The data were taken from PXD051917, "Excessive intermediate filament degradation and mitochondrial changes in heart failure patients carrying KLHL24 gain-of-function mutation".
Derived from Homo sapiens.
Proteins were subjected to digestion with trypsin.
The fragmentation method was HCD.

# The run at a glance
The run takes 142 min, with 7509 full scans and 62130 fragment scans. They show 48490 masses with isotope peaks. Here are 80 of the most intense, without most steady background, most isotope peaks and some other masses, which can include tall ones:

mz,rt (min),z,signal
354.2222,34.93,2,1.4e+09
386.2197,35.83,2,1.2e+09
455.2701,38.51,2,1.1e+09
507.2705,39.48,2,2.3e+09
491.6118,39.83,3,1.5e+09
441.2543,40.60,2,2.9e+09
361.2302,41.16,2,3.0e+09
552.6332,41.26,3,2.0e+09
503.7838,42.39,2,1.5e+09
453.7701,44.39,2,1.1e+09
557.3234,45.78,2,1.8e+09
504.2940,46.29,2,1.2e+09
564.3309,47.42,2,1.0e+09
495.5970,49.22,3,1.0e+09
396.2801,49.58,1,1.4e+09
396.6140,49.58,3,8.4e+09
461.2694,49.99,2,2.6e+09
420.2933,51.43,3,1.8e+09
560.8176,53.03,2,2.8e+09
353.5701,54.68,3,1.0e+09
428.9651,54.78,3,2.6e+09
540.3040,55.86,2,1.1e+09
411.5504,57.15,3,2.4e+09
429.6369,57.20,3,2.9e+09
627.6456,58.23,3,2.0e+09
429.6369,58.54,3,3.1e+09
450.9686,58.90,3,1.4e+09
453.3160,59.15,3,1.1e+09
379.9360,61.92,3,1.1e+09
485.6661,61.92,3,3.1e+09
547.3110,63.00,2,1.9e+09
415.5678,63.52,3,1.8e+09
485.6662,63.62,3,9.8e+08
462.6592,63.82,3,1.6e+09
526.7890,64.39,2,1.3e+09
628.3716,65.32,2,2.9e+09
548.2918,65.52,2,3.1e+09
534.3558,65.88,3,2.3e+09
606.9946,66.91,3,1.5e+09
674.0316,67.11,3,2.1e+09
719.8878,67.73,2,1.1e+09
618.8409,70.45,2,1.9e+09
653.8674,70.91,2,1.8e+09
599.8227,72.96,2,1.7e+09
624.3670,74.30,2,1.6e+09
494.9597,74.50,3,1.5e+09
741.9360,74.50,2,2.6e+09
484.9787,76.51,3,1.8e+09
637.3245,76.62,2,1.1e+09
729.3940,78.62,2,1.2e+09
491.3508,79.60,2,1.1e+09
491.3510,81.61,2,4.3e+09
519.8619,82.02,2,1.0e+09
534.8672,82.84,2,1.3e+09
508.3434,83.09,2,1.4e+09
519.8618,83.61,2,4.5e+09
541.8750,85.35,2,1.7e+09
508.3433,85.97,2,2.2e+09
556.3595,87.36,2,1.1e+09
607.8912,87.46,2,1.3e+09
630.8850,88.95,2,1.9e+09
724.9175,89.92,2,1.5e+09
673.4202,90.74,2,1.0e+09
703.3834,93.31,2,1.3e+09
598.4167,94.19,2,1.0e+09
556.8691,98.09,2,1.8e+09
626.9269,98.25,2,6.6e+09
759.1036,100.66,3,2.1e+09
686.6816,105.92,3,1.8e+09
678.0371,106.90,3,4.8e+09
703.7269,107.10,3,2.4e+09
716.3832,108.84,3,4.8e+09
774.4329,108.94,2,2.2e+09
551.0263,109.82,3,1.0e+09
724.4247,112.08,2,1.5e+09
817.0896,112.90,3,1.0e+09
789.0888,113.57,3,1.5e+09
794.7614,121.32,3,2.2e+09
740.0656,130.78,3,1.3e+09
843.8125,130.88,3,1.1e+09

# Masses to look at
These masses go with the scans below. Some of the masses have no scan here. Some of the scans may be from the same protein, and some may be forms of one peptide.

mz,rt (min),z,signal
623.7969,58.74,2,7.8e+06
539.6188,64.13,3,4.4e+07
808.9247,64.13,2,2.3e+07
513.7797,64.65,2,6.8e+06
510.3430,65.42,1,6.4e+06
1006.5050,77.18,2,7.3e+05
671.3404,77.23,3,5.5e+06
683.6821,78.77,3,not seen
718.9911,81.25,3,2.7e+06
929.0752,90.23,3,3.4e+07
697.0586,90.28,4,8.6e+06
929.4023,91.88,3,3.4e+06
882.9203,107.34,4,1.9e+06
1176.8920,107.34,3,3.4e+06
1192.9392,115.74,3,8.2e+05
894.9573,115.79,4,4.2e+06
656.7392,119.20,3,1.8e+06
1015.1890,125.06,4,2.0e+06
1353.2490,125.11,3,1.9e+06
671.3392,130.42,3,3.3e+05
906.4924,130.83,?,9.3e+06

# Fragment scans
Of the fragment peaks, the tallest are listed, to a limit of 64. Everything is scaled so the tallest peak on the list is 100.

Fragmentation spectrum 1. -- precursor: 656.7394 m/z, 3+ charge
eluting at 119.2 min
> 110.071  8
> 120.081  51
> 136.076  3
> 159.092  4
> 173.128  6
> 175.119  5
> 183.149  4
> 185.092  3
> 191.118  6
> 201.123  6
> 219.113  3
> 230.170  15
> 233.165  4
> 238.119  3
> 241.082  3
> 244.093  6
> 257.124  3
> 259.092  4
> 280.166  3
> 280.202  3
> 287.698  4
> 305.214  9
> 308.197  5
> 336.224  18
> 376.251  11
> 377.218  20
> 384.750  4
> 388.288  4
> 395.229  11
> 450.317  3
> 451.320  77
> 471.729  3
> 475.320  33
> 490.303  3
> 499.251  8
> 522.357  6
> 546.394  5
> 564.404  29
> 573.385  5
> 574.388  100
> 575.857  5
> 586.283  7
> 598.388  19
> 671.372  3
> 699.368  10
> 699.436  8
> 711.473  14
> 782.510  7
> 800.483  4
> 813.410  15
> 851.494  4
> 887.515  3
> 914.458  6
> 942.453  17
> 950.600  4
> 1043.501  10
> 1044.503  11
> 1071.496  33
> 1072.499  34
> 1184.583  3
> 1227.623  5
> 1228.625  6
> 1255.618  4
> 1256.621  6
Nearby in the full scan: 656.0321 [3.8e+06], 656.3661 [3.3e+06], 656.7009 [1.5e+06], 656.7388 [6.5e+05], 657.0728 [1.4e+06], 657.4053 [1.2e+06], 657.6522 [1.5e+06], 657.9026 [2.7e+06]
Sequences that fit:
#1 [TMTpro]-AVVPPISLSTTFK[TMTpro], probability 99%
From: Cystathionine gamma-lyase (CTH, P32929)
Fragment assignments:
451.320 y1
598.388 y2
699.436 y3
800.483 y4
887.515 y5
376.251 b1
475.320 b2
574.388 b3
950.600 b7-18
546.394 a3
173.128 int(IS-28)
201.123 int(IS)
308.197 int(PPI)
395.229 int(PPIS)
120.081 immonium F
305.214 intact tag

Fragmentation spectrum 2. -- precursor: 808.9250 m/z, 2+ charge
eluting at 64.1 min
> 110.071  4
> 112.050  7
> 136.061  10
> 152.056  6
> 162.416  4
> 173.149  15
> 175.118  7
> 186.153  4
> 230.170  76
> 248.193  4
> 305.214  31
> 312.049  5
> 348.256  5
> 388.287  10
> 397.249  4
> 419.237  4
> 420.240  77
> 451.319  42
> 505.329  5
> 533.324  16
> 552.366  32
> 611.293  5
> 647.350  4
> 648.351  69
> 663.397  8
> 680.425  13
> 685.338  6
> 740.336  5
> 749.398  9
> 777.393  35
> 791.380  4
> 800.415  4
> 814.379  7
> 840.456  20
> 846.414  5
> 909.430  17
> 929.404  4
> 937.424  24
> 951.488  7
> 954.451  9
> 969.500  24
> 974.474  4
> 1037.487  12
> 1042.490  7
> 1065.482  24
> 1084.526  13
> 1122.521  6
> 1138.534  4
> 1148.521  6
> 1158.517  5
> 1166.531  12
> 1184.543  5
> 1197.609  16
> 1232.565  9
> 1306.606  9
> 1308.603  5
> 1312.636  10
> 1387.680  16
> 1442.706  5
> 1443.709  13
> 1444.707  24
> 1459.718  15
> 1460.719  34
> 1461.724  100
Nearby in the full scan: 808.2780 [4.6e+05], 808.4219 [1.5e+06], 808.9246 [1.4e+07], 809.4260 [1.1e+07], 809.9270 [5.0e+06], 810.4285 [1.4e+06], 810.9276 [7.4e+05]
Sequences that fit:
#1 [TMTpro]-DLDEC[Carbamidomethyl]QTK[TMTpro], probability 99%
From: Fibrillin-2 (FBN2, P35556)
Fragment assignments:
451.319 y1
552.366 y2
680.425 y3
840.456 y4
969.500 y5
1084.526 y6
1197.609 y7
420.240 b1
533.324 b2
648.351 b3
777.393 b4
937.424 b5
1065.482 b6
1166.531 b7
663.397 y3-17
951.488 y5-18
1148.521 b7-18
505.329 a2
749.398 a4
909.430 a5
1037.487 a6
1138.534 a7
800.415 prec-17(2+)
305.214 intact tag

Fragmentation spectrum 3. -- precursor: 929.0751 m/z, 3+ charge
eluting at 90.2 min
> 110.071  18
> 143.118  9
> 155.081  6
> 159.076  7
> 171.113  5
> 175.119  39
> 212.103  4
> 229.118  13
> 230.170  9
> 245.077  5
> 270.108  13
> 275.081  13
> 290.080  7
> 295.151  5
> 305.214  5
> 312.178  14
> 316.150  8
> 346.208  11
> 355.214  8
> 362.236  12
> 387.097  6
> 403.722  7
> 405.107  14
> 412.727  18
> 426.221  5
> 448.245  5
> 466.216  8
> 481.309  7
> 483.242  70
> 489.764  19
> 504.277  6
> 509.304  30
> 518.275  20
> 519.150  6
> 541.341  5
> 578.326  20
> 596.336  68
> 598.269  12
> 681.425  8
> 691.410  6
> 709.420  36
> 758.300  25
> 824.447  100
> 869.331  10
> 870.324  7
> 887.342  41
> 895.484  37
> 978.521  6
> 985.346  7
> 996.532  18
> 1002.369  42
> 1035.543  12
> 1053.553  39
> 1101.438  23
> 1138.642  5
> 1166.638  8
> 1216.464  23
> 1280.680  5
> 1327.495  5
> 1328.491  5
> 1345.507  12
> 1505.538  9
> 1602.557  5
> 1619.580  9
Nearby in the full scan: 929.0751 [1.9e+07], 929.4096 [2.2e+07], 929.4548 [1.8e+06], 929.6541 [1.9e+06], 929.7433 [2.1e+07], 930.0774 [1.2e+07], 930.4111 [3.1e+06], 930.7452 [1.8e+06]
Sequences that fit:
#1 [TMTpro]-GFSLDATGLNC[Carbamidomethyl]EDVDEC[Carbamidomethyl]DGNHR, probability 99%
From: Fibrillin-2 (FBN2, P35556)
Fragment assignments:
175.119 y1
312.178 y2
426.221 y3
483.242 y4
598.269 y5
758.300 y6
887.342 y7
1002.369 y8
1101.438 y9
1216.464 y10
1345.507 y11
1505.538 y12
1619.580 y13
362.236 b1
509.304 b2
596.336 b3
709.420 b4
824.447 b5
895.484 b6
996.532 b7
1053.553 b8
1166.638 b9
1280.680 b10
295.151 y2-17
466.216 y4-17
869.331 y7-18
985.346 y8-17
1327.495 y11-18
1328.491 y11-17
1602.557 y13-17
578.326 b3-18
691.410 b4-18
978.521 b7-18
1035.543 b8-18
481.309 a2
681.425 a4
1138.642 a9
143.118 int(GL-28)
159.076 int(TG)
171.113 int(GL)
229.118 int(LD)
245.077 int(ED)
275.081 int(NC[Carbamidomethyl])
290.080 int(C[Carbamidomethyl]E)
316.150 int(SLD)
387.097 int(C[Carbamidomethyl]ED-18)
405.107 int(C[Carbamidomethyl]ED)
519.150 int(NC[Carbamidomethyl]ED)
110.071 immonium H
305.214 intact tag

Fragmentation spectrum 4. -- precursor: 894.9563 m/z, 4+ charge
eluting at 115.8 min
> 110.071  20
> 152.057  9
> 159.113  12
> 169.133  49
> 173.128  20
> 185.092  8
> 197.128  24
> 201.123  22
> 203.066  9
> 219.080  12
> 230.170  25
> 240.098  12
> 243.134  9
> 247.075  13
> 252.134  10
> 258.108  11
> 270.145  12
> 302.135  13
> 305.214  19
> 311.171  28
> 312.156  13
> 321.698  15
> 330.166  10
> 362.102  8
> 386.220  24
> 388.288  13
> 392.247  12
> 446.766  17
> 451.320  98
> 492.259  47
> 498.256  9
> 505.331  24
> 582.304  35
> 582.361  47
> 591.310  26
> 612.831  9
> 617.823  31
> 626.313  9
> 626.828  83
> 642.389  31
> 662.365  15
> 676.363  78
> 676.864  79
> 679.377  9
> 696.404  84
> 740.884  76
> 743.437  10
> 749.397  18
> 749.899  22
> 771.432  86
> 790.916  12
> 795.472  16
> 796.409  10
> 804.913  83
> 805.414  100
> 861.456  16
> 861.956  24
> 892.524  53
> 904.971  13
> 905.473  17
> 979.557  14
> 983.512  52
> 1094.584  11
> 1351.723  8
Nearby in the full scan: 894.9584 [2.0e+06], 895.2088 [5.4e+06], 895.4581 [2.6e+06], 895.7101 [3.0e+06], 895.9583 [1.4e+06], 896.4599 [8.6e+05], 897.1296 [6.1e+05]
Sequences that fit:
#1 [TMTpro]-SIHEPDPTAVEQISLESVDMDSPVNMK[TMTpro], probability 99%
From: Fibrillin-2 (FBN2, P35556)
Fragment assignments:
451.320 y1
582.361 y2
696.404 y3
795.472 y4
892.524 y5
446.766 y5(2+)
979.557 y6
1094.584 y7
392.247 b1
505.331 b2
642.389 b3
321.698 b3(2+)
771.432 b4
386.220 b4(2+)
983.512 b6
492.259 b6(2+)
591.310 b8(2+)
626.828 b9(2+)
1351.723 b10
676.363 b10(2+)
740.884 b11(2+)
804.913 b12(2+)
861.456 b13(2+)
904.971 b14(2+)
679.377 y3-17
582.304 b8-18(2+)
617.823 b9-18(2+)
743.437 a4
169.133 int(PV-28)
173.128 int(IS-28)
185.092 int(SP)
197.128 int(PV)
201.123 int(IS)
203.066 int(DS)
219.080 int(DM-28)
240.098 int(EQ-18)
243.134 int(LE)
247.075 int(DM)
252.134 int(PTA-18)
258.108 int(EQ)
270.145 int(PTA)
302.135 int(SVD)
311.171 int(PVN)
312.156 int(SLE-18)
330.166 int(SLE)
362.102 int(DMD)
498.256 int(PTAVE)
626.313 int(PTAVEQ)
110.071 immonium H
305.214 intact tag
676.864 b10(2+) isotope
805.414 b12(2+) isotope
861.956 b13(2+) isotope
905.473 b14(2+) isotope

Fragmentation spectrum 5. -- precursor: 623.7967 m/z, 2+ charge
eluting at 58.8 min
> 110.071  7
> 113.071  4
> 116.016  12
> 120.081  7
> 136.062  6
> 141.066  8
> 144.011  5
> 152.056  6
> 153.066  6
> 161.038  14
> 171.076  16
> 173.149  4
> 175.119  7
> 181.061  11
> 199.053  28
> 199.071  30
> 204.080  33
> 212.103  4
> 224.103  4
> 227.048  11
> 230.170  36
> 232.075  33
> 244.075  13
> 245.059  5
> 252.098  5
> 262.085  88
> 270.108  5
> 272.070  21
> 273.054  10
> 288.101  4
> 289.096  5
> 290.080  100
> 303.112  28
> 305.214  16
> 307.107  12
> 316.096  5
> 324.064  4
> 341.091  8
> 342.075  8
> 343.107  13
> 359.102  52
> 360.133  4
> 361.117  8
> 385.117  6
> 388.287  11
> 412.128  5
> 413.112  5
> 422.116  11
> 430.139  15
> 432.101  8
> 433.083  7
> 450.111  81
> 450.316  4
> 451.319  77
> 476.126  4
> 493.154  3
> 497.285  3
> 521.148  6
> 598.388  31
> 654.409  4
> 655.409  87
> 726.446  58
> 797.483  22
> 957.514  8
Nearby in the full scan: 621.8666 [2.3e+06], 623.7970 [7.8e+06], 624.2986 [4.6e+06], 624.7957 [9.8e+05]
Sequences that fit:
#1 C[Carbamidomethyl]EC[Carbamidomethyl]AAGFK[TMTpro], probability 99%
From: Fibrillin-2 (FBN2, P35556)
Fragment assignments:
451.319 y1
598.388 y2
655.409 y3
726.446 y4
797.483 y5
957.514 y6
290.080 b2
450.111 b3
521.148 b4
272.070 b2-18
432.101 b3-18
262.085 a2
422.116 a3
493.154 a4
204.080 int(C[Carbamidomethyl]A-28)
232.075 int(C[Carbamidomethyl]A)
303.112 int(C[Carbamidomethyl]AA)
343.107 int(EC[Carbamidomethyl]A-18)
360.133 int(C[Carbamidomethyl]AAG)
361.117 int(EC[Carbamidomethyl]A)
120.081 immonium F
305.214 intact tag

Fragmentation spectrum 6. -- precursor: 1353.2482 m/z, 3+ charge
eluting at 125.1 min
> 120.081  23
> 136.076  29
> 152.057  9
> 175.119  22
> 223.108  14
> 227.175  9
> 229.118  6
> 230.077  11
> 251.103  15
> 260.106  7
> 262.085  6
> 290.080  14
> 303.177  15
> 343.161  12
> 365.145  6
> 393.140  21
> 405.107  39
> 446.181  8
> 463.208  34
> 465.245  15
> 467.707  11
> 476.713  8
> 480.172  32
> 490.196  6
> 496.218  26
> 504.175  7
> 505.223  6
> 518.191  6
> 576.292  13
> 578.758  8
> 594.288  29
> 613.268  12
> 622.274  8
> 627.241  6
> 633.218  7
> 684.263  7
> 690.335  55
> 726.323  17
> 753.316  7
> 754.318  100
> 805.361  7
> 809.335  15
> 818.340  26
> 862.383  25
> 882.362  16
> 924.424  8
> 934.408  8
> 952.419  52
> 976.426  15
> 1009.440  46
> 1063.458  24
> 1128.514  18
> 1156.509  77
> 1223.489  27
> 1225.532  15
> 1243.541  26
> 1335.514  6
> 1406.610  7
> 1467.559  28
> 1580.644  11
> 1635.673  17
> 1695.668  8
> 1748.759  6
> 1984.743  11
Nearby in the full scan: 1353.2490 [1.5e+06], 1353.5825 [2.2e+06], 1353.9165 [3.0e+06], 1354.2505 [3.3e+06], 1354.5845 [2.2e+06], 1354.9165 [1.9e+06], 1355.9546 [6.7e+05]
Sequences that fit:
#1 [TMTpro]-C[Carbamidomethyl]EC[Carbamidomethyl]PTGFSYNDLLLVC[Carbamidomethyl]EDIDEC[Carbamidomethyl]SNGDNLC[Carbamidomethyl]QR, probability 99%
From: Fibrillin-2 (FBN2, P35556)
Fragment assignments:
175.119 y1
303.177 y2
463.208 y3
576.292 y4
690.335 y5
805.361 y6
862.383 y7
976.426 y8
1063.458 y9
1223.489 y10
1467.559 y12
1580.644 y13
1695.668 y14
1984.743 y16
465.245 b1
594.288 b2
754.318 b3
952.419 b5
1009.440 b6
1156.509 b7
1243.541 b8
1406.610 b9
1635.673 b11
1748.759 b12
446.181 y3-17
1335.514 y11-17
934.408 b5-18
1225.532 b8-18
726.323 a3
924.424 a5
1128.514 a7
223.108 int(SY-28)
227.175 int(LL)
229.118 int(DL)
230.077 int(ND)
251.103 int(SY)
260.106 int(VC[Carbamidomethyl])
262.085 int(EC[Carbamidomethyl]-28)
290.080 int(EC[Carbamidomethyl])
343.161 int(NDL)
365.145 int(SYN)
393.140 int(YND)
405.107 int(C[Carbamidomethyl]ED)
480.172 int(SYND)
504.175 int(VC[Carbamidomethyl]ED)
518.191 int(C[Carbamidomethyl]EDI)
120.081 immonium F
136.076 immonium Y

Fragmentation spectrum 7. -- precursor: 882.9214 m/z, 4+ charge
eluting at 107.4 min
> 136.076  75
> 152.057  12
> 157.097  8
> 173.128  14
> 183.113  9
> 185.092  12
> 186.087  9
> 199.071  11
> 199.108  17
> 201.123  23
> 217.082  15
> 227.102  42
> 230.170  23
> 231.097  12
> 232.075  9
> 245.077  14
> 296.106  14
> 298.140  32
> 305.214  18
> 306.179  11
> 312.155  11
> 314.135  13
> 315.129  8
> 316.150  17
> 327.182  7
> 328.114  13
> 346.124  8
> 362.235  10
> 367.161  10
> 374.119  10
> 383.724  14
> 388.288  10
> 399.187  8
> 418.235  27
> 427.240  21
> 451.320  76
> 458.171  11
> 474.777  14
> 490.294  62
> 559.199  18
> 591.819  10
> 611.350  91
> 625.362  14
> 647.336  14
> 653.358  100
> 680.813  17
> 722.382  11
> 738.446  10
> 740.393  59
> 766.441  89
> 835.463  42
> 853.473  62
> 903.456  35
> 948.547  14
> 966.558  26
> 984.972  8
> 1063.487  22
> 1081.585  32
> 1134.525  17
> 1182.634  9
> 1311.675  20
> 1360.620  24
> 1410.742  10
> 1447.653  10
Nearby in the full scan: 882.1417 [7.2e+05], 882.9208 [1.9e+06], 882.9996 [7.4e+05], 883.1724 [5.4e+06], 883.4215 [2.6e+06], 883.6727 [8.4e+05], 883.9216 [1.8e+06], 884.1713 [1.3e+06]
Sequences that fit:
#1 [TMTpro]-GQYLSLDTEVDEENALSPEAC[Carbamidomethyl]YEC[Carbamidomethyl]K[TMTpro], probability 99%
From: Fibrillin-2 (FBN2, P35556)
Fragment assignments:
451.320 y1
611.350 y2
306.179 y2(2+)
740.393 y3
903.456 y4
1063.487 y5
1134.525 y6
1360.620 y8
680.813 y8(2+)
1447.653 y9
362.235 b1
490.294 b2
653.358 b3
766.441 b4
853.473 b5
966.558 b6
1081.585 b7
1182.634 b8
1311.675 b9
1410.742 b10
722.382 y3-18
835.463 b5-18
948.547 b6-18
625.362 a3
738.446 a4
157.097 int(SP-28)
173.128 int(LS-28)
183.113 int(LS-18)
185.092 int(SP)
186.087 int(NA)
199.071 int(DT-18)
199.108 int(PE-28)
201.123 int(LS)
217.082 int(DT)
227.102 int(PE)
231.097 int(TE)
232.075 int(AC[Carbamidomethyl])
245.077 int(DE)
298.140 int(PEA)
314.135 int(SPE)
315.129 int(ENA)
316.150 int(SLD)
328.114 int(DTE-18)
346.124 int(DTE)
374.119 int(DEE)
458.171 int(PEAC[Carbamidomethyl])
136.076 immonium Y
305.214 intact tag

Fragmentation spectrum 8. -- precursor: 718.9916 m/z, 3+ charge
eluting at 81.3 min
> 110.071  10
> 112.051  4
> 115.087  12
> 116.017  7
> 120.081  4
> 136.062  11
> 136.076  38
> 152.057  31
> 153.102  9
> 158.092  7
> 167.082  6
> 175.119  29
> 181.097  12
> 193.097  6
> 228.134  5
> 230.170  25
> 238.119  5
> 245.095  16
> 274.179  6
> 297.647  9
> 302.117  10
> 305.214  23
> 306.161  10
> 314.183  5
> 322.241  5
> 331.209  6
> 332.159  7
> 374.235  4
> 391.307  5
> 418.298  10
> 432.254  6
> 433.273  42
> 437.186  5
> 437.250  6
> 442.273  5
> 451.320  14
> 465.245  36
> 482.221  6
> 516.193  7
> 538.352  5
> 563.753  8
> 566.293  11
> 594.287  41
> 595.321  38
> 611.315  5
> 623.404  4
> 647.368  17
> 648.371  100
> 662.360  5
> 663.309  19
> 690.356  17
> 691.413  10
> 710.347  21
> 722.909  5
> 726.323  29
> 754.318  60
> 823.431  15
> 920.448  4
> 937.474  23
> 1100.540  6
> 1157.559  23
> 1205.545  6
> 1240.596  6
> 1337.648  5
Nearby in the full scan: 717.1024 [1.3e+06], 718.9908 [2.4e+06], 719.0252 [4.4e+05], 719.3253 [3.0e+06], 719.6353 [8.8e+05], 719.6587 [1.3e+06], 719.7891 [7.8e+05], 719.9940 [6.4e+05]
Sequences that fit:
#1 [TMTpro]-C[Carbamidomethyl]EC[Carbamidomethyl]PM[Oxidation]GYNLDYTGVR, probability 99%
From: Fibrillin-2 (FBN2, P35556)
Fragment assignments:
175.119 y1
331.209 y3
432.254 y4
595.321 y5
710.347 y6
823.431 y7
937.474 y8
1100.540 y9
1157.559 y10
465.245 b1
594.287 b2
754.318 b3
158.092 y1-17
314.183 y3-17
920.448 y8-17
1240.596 y11-64
1337.648 y12-64
437.250 a1
566.293 a2
726.323 a3
228.134 int(NL)
245.095 int(PM[Oxidation])
302.117 int(PM[Oxidation]G)
136.076 immonium Y
305.214 intact tag

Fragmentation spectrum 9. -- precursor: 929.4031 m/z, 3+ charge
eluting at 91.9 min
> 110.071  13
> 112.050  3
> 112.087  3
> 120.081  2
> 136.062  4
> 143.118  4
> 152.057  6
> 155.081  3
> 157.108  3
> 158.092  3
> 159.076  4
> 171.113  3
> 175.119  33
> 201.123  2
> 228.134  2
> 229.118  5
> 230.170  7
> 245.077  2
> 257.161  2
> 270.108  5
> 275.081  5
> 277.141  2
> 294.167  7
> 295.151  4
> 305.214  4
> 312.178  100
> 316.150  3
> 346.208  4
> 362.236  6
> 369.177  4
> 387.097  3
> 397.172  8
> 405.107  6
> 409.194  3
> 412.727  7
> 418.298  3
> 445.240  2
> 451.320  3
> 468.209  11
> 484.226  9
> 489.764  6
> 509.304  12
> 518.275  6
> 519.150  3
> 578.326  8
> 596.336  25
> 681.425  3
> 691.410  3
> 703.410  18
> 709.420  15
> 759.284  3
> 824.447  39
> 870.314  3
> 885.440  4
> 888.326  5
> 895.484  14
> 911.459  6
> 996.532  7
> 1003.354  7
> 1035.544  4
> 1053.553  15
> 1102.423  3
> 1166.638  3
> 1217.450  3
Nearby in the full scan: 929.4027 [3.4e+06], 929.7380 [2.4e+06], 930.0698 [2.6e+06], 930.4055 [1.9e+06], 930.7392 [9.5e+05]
Against scan 3, this peptide measures about 0.98 Da heavier. Shared peaks include scan 3's b4, b5, b6, b7, b8, b9, y1 and y2. Moved by the same mass: that scan's y4 to 484.226, y6 to 759.284, y7 to 888.326, y8 to 1003.354, y9 to 1102.423.
Sequences that fit:
#1 [TMTpro]-GFSLDATGLNC[Carbamidomethyl]EDVDEC[Carbamidomethyl]DGN[Deamidated]HR, probability 99%
From: Fibrillin-2 (FBN2, P35556)
Fragment assignments:
175.119 y1
312.178 y2
484.226 y4
759.284 y6
888.326 y7
1003.354 y8
1102.423 y9
1217.450 y10
362.236 b1
509.304 b2
596.336 b3
709.420 b4
824.447 b5
895.484 b6
996.532 b7
1053.553 b8
1166.638 b9
157.108 y1-18
158.092 y1-17
294.167 y2-18
295.151 y2-17
409.194 y3-18
870.314 y7-18
578.326 b3-18
691.410 b4-18
1035.544 b8-18
681.425 a4
143.118 int(GL-28)
159.076 int(TG)
171.113 int(GL)
201.123 int(SL)
228.134 int(LN)
229.118 int(LD)
245.077 int(ED)
275.081 int(NC[Carbamidomethyl])
316.150 int(SLD)
387.097 int(C[Carbamidomethyl]ED-18)
405.107 int(C[Carbamidomethyl]ED)
519.150 int(NC[Carbamidomethyl]ED)
110.071 immonium H
112.087 immonium R-17
120.081 immonium F
305.214 intact tag

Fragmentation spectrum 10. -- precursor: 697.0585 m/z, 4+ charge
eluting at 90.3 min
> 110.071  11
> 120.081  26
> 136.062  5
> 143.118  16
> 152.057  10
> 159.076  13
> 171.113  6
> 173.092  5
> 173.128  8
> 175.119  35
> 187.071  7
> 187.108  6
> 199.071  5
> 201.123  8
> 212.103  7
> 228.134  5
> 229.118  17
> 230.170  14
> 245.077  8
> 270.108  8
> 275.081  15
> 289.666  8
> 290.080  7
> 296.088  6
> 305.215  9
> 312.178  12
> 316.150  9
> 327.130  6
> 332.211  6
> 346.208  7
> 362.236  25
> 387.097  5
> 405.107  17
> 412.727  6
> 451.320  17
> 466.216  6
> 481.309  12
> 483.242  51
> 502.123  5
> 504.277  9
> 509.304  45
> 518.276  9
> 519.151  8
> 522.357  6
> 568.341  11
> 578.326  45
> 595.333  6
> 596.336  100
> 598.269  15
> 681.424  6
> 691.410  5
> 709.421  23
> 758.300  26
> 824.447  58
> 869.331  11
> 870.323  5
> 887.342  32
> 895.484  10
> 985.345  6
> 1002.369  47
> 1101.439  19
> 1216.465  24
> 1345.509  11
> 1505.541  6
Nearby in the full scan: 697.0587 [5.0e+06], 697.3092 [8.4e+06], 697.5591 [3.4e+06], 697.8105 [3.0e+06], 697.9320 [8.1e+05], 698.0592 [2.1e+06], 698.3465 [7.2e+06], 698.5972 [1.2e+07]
Same neutral mass as scan 3, at another charge and at about the same time. Shared peaks include that scan's y5, y6, y7, y8, y9, y10, y11 and y12.
Sequences that fit:
#1 [TMTpro]-GFSLDATGLNC[Carbamidomethyl]EDVDEC[Carbamidomethyl]DGNHR, probability 99%
From: Fibrillin-2 (FBN2, P35556)
Fragment assignments:
175.119 y1
312.178 y2
483.242 y4
598.269 y5
758.300 y6
887.342 y7
1002.369 y8
1101.439 y9
1216.465 y10
1345.509 y11
1505.541 y12
362.236 b1
509.304 b2
596.336 b3
709.421 b4
824.447 b5
895.484 b6
466.216 y4-17
869.331 y7-18
870.323 y7-17
985.345 y8-17
578.326 b3-18
691.410 b4-18
481.309 a2
568.341 a3
681.424 a4
143.118 int(GL-28)
159.076 int(TG)
171.113 int(GL)
173.092 int(AT)
173.128 int(SL-28)
187.071 int(DA)
201.123 int(SL)
228.134 int(LN)
229.118 int(LD)
245.077 int(ED)
275.081 int(NC[Carbamidomethyl])
290.080 int(C[Carbamidomethyl]E)
316.150 int(SLD)
387.097 int(C[Carbamidomethyl]ED-18)
405.107 int(C[Carbamidomethyl]ED)
519.151 int(NC[Carbamidomethyl]ED)
110.071 immonium H
120.081 immonium F
305.215 intact tag

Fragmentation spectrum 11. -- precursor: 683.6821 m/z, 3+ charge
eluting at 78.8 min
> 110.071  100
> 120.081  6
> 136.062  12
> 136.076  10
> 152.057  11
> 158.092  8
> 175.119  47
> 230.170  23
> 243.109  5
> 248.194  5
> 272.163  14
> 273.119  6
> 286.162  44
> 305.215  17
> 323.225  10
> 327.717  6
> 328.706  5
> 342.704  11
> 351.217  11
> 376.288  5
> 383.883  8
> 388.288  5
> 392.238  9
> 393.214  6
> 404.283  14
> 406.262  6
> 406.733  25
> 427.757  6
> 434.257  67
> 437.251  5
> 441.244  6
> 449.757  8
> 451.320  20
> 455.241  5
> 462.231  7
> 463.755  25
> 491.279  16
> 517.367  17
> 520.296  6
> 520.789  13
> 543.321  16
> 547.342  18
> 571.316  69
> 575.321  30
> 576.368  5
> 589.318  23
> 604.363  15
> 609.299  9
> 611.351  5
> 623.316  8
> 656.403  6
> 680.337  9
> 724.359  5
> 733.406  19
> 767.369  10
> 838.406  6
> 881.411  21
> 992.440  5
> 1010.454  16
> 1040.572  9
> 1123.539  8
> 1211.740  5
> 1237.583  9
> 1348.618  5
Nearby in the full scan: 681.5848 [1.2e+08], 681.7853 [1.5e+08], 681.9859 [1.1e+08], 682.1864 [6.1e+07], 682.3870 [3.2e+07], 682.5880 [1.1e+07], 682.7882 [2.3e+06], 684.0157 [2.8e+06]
Sequences that fit:
#1 [TMTpro]-EHLQNLENSAFTADR, probability 99%
From: Ubiquitin carboxyl-terminal hydrolase 3 (USP3, Q9Y6I4)
Fragment assignments:
175.119 y1
462.231 y4
609.299 y5
680.337 y6
767.369 y7
881.411 y8
1010.454 y9
1123.539 y10
1237.583 y11
434.257 b1
571.316 b2
286.162 b2(2+)
342.704 b3(2+)
406.733 b4(2+)
463.755 b5(2+)
520.296 b6(2+)
158.092 y1-17
273.119 y2-17
992.440 y9-18
1348.618 y12-17
455.241 b5-17(2+)
406.262 a1
543.321 a2
656.403 a3
243.109 int(QN)
110.071 immonium H
120.081 immonium F
305.215 intact tag

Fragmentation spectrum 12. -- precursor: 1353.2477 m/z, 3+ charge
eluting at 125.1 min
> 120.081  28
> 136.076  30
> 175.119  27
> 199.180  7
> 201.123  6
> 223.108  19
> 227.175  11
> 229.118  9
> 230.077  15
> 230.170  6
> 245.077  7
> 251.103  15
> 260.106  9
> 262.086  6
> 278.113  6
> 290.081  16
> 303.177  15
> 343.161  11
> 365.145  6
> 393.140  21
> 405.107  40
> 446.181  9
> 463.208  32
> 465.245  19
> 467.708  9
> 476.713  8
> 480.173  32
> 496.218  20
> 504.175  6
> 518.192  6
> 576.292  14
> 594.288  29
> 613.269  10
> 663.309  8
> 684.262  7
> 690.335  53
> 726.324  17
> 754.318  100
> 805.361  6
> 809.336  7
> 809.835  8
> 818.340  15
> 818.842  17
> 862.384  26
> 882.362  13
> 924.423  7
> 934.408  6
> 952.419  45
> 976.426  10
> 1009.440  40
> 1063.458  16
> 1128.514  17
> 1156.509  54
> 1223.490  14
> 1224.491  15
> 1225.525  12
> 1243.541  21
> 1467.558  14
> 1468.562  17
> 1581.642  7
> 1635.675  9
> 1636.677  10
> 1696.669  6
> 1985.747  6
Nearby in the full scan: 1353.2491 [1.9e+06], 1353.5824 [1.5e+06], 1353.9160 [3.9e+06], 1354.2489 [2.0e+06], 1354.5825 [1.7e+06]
The same precursor as scan 6 and at about the same time. Shared peaks include scan 6's y4, y5, y6, y7, y8, y9, y10 and y12.
Sequences that fit:
#1 [TMTpro]-C[Carbamidomethyl]EC[Carbamidomethyl]PTGFSYNDLLLVC[Carbamidomethyl]EDIDEC[Carbamidomethyl]SNGDNLC[Carbamidomethyl]QR, probability 99%
From: Fibrillin-2 (FBN2, P35556)
Fragment assignments:
175.119 y1
303.177 y2
463.208 y3
576.292 y4
690.335 y5
805.361 y6
862.384 y7
976.426 y8
1063.458 y9
1223.490 y10
1467.558 y12
465.245 b1
594.288 b2
754.318 b3
952.419 b5
1009.440 b6
1156.509 b7
1243.541 b8
1635.675 b11
446.181 y3-17
934.408 b5-18
1225.525 b8-18
726.324 a3
924.423 a5
1128.514 a7
199.180 int(LL-28)
201.123 int(DL-28)
223.108 int(SY-28)
227.175 int(LL)
229.118 int(DL)
230.077 int(ND)
245.077 int(ED)
251.103 int(SY)
260.106 int(VC[Carbamidomethyl])
262.086 int(EC[Carbamidomethyl]-28)
278.113 int(YN)
290.081 int(EC[Carbamidomethyl])
343.161 int(NDL)
365.145 int(SYN)
393.140 int(YND)
405.107 int(C[Carbamidomethyl]ED)
480.173 int(SYND)
504.175 int(VC[Carbamidomethyl]ED)
518.192 int(C[Carbamidomethyl]EDI)
120.081 immonium F
136.076 immonium Y
1224.491 y10 isotope
1468.562 y12 isotope
1636.677 b11 isotope

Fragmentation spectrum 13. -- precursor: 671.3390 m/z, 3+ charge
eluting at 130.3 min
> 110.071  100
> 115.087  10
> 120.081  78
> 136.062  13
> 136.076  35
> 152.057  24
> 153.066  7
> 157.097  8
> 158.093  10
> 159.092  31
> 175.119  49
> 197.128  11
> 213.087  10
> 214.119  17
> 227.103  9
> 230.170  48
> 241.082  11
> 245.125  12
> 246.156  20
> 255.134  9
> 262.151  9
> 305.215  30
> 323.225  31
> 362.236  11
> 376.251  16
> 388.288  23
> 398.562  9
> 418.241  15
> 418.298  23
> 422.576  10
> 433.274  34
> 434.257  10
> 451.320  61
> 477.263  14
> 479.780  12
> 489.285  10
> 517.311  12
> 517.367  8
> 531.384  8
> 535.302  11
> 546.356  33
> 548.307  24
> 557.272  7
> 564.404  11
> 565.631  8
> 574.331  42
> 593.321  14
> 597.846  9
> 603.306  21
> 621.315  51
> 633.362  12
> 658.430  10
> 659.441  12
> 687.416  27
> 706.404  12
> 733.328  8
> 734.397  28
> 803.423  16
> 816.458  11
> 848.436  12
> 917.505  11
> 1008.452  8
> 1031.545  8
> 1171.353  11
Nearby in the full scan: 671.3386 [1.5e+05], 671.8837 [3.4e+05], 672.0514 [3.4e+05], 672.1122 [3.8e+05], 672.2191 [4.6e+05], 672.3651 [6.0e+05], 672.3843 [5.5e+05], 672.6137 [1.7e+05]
Sequences that fit:
#1 [TMTpro]-GDGSLSC[Carbamidomethyl]NTEIGVGVSR, probability 99%
From: Fibrillin-2 (FBN2, P35556)
Fragment assignments:
175.119 y1
262.151 y2
418.241 y4
517.311 y5
574.331 y6
687.416 y7
816.458 y8
917.505 y9
1031.545 y10
362.236 b1
477.263 b2
621.315 b4
734.397 b5
158.093 y1-17
245.125 y2-17
603.306 b4-18
803.423 b6-18
593.321 a4
706.404 a5
214.119 int(GVG)
305.215 intact tag

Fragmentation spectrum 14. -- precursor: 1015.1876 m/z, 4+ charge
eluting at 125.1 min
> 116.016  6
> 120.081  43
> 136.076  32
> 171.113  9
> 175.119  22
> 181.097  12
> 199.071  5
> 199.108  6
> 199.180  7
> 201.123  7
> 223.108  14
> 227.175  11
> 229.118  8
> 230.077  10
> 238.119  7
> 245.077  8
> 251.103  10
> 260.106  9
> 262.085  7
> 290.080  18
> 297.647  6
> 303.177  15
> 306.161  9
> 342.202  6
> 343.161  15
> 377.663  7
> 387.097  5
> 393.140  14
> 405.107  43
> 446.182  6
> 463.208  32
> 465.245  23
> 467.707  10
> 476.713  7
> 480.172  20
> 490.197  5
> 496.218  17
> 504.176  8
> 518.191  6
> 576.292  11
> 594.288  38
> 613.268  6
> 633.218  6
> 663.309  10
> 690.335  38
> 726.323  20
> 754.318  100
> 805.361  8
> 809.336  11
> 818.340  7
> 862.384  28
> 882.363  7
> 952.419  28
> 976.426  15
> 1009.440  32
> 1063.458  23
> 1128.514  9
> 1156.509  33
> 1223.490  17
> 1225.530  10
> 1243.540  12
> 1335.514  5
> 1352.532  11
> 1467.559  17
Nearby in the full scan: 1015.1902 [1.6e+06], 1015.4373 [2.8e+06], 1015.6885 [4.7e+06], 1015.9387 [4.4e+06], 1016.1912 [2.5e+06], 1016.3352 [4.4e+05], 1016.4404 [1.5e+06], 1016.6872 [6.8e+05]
Same neutral mass as scan 12, at another charge and at about the same time. Shared peaks include that scan's y4, y5, y6, y7, y8, y9, y10 and y12.
Sequences that fit:
#1 [TMTpro]-C[Carbamidomethyl]EC[Carbamidomethyl]PTGFSYNDLLLVC[Carbamidomethyl]EDIDEC[Carbamidomethyl]SNGDNLC[Carbamidomethyl]QR, probability 99%
From: Fibrillin-2 (FBN2, P35556)
Fragment assignments:
175.119 y1
303.177 y2
463.208 y3
576.292 y4
690.335 y5
805.361 y6
862.384 y7
976.426 y8
1063.458 y9
1223.490 y10
1352.532 y11
1467.559 y12
465.245 b1
594.288 b2
754.318 b3
952.419 b5
1009.440 b6
1156.509 b7
1243.540 b8
446.182 y3-17
1335.514 y11-17
1225.530 b8-18
726.323 a3
1128.514 a7
171.113 int(PT-28)
181.097 int(PT-18)
199.108 int(PT)
199.180 int(LL-28)
201.123 int(DL-28)
223.108 int(SY-28)
227.175 int(LL)
229.118 int(DL)
230.077 int(ND)
245.077 int(ED)
251.103 int(SY)
260.106 int(VC[Carbamidomethyl])
262.085 int(EC[Carbamidomethyl]-28)
290.080 int(EC[Carbamidomethyl])
342.202 int(DLL)
343.161 int(NDL)
387.097 int(C[Carbamidomethyl]ED-18)
393.140 int(YND)
405.107 int(C[Carbamidomethyl]ED)
480.172 int(SYND)
504.176 int(VC[Carbamidomethyl]ED)
518.191 int(C[Carbamidomethyl]EDI)
120.081 immonium F
136.076 immonium Y

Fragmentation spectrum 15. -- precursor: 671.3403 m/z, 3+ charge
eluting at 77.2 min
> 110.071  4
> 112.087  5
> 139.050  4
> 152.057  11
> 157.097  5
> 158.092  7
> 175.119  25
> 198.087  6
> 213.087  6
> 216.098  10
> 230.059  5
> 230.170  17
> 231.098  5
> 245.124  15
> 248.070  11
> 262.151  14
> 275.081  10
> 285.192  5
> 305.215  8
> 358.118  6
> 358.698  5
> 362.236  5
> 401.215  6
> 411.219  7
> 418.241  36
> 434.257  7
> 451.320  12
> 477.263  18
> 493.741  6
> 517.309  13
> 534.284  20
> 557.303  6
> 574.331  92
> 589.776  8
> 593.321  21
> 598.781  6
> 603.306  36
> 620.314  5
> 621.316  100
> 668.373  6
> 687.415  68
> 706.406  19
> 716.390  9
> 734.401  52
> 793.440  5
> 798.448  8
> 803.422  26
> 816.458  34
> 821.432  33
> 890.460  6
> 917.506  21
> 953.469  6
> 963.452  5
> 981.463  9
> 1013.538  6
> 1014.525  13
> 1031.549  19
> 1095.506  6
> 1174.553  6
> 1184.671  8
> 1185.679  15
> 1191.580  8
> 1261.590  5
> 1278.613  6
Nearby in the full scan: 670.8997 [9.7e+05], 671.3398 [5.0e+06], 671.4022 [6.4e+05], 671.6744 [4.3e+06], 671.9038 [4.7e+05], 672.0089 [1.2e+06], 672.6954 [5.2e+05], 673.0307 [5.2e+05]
Same precursor as scan 13, but 53 min earlier. Shared peaks include that scan's y2, y4, y5, y6, y7, y8, y9 and y10.
Sequences that fit:
#1 [TMTpro]-GDGSLSC[Carbamidomethyl]NTEIGVGVSR, probability 99%
From: Fibrillin-2 (FBN2, P35556)
Fragment assignments:
175.119 y1
262.151 y2
418.241 y4
517.309 y5
574.331 y6
687.415 y7
816.458 y8
917.506 y9
1031.549 y10
1191.580 y11
1278.613 y12
362.236 b1
477.263 b2
534.284 b3
621.316 b4
734.401 b5
821.432 b6
981.463 b7
1095.506 b8
158.092 y1-17
245.124 y2-17
401.215 y4-17
557.303 y6-17
798.448 y8-18
1013.538 y10-18
1014.525 y10-17
1174.553 y11-17
1261.590 y12-17
603.306 b4-18
716.390 b5-18
803.422 b6-18
963.452 b7-18
593.321 a4
706.406 a5
793.440 a6
953.469 a7
157.097 int(GV)
198.087 int(NT-18)
213.087 int(TE-18)
216.098 int(NT)
230.059 int(SC[Carbamidomethyl]-18)
231.098 int(TE)
248.070 int(SC[Carbamidomethyl])
275.081 int(C[Carbamidomethyl]N)
112.087 immonium R-17
305.215 intact tag

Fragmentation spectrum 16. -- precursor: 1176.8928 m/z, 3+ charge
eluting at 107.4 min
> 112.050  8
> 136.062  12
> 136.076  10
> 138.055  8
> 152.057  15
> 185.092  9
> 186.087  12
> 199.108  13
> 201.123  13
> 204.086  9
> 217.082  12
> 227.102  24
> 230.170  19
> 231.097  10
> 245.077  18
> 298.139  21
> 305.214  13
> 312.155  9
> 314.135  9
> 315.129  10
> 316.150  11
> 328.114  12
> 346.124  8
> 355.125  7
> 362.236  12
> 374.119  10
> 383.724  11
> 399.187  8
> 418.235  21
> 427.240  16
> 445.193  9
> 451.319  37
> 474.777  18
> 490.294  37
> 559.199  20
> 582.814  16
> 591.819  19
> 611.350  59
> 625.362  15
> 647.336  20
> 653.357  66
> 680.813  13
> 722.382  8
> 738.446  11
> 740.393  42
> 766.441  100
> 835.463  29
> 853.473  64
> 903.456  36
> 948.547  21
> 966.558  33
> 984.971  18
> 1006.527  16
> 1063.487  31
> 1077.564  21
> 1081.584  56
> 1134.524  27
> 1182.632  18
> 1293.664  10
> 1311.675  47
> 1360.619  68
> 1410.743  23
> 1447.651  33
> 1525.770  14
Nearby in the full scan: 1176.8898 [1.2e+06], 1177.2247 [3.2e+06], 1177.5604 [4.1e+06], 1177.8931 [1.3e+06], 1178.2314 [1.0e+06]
Same neutral mass as scan 7, at another charge and at about the same time. Shared peaks include scan 7's y2, y3, y4, y5, y6, y8, y8(2+) and y9.
Sequences that fit:
#1 [TMTpro]-GQYLSLDTEVDEENALSPEAC[Carbamidomethyl]YEC[Carbamidomethyl]K[TMTpro], probability 99%
From: Fibrillin-2 (FBN2, P35556)
Fragment assignments:
451.319 y1
611.350 y2
740.393 y3
903.456 y4
1063.487 y5
1134.524 y6
1360.619 y8
680.813 y8(2+)
1447.651 y9
362.236 b1
490.294 b2
653.357 b3
766.441 b4
853.473 b5
966.558 b6
1081.584 b7
1182.632 b8
1311.675 b9
1410.743 b10
1525.770 b11
722.382 y3-18
835.463 b5-18
948.547 b6-18
1293.664 b9-18
625.362 a3
738.446 a4
185.092 int(SP)
186.087 int(NA)
199.108 int(PE-28)
201.123 int(LS)
217.082 int(DT)
227.102 int(PE)
231.097 int(TE)
245.077 int(DE)
298.139 int(PEA)
314.135 int(SPE)
315.129 int(ENA)
316.150 int(SLD)
328.114 int(DTE-18)
346.124 int(DTE)
374.119 int(DEE)
445.193 int(DTEV)
136.076 immonium Y
305.214 intact tag

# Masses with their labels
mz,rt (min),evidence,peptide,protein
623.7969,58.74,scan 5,C[Carbamidomethyl]EC[Carbamidomethyl]AAGFK[TMTpro],FBN2
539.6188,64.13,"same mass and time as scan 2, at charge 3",[TMTpro]-DLDEC[Carbamidomethyl]QTK[TMTpro],FBN2
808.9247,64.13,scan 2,[TMTpro]-DLDEC[Carbamidomethyl]QTK[TMTpro],FBN2
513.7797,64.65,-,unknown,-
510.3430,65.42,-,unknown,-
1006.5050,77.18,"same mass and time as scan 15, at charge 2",[TMTpro]-GDGSLSC[Carbamidomethyl]NTEIGVGVSR,FBN2
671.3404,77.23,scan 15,[TMTpro]-GDGSLSC[Carbamidomethyl]NTEIGVGVSR,FBN2
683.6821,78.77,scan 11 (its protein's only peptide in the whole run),[TMTpro]-EHLQNLENSAFTADR,USP3 (rests on one peptide)
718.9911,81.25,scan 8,[TMTpro]-C[Carbamidomethyl]EC[Carbamidomethyl]PM[Oxidation]GYNLDYTGVR,FBN2
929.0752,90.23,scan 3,[TMTpro]-GFSLDATGLNC[Carbamidomethyl]EDVDEC[Carbamidomethyl]DGNHR,FBN2
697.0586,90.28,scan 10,[TMTpro]-GFSLDATGLNC[Carbamidomethyl]EDVDEC[Carbamidomethyl]DGNHR,FBN2
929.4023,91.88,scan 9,[TMTpro]-GFSLDATGLNC[Carbamidomethyl]EDVDEC[Carbamidomethyl]DGN[Deamidated]HR,FBN2
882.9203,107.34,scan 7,[TMTpro]-GQYLSLDTEVDEENALSPEAC[Carbamidomethyl]YEC[Carbamidomethyl]K[TMTpro],FBN2
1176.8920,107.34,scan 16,[TMTpro]-GQYLSLDTEVDEENALSPEAC[Carbamidomethyl]YEC[Carbamidomethyl]K[TMTpro],FBN2
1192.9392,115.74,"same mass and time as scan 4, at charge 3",[TMTpro]-SIHEPDPTAVEQISLESVDMDSPVNMK[TMTpro],FBN2
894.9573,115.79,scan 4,[TMTpro]-SIHEPDPTAVEQISLESVDMDSPVNMK[TMTpro],FBN2
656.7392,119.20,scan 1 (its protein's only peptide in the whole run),[TMTpro]-AVVPPISLSTTFK[TMTpro],CTH (rests on one peptide)
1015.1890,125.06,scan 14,[TMTpro]-C[Carbamidomethyl]EC[Carbamidomethyl]PTGFSYNDLLLVC[Carbamidomethyl]EDIDEC[Carbamidomethyl]SNGDNLC[Carbamidomethyl]QR,FBN2
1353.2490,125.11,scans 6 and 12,[TMTpro]-C[Carbamidomethyl]EC[Carbamidomethyl]PTGFSYNDLLLVC[Carbamidomethyl]EDIDEC[Carbamidomethyl]SNGDNLC[Carbamidomethyl]QR,FBN2
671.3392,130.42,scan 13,[TMTpro]-GDGSLSC[Carbamidomethyl]NTEIGVGVSR,FBN2
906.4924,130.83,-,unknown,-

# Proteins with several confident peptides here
- Scans 2, 3, 4, 5, 6, 7, 8, 9, 10, 12, 13, 14, 15 and 16: 8 peptides of Fibrillin-2 (FBN2, P35556). These scans cover residues 1587-1603, 1833-1863, 1876-1883, 2196-2210, 2532-2539, 2602-2623, 2742-2766 and 2780-2806 of its 2912 residues.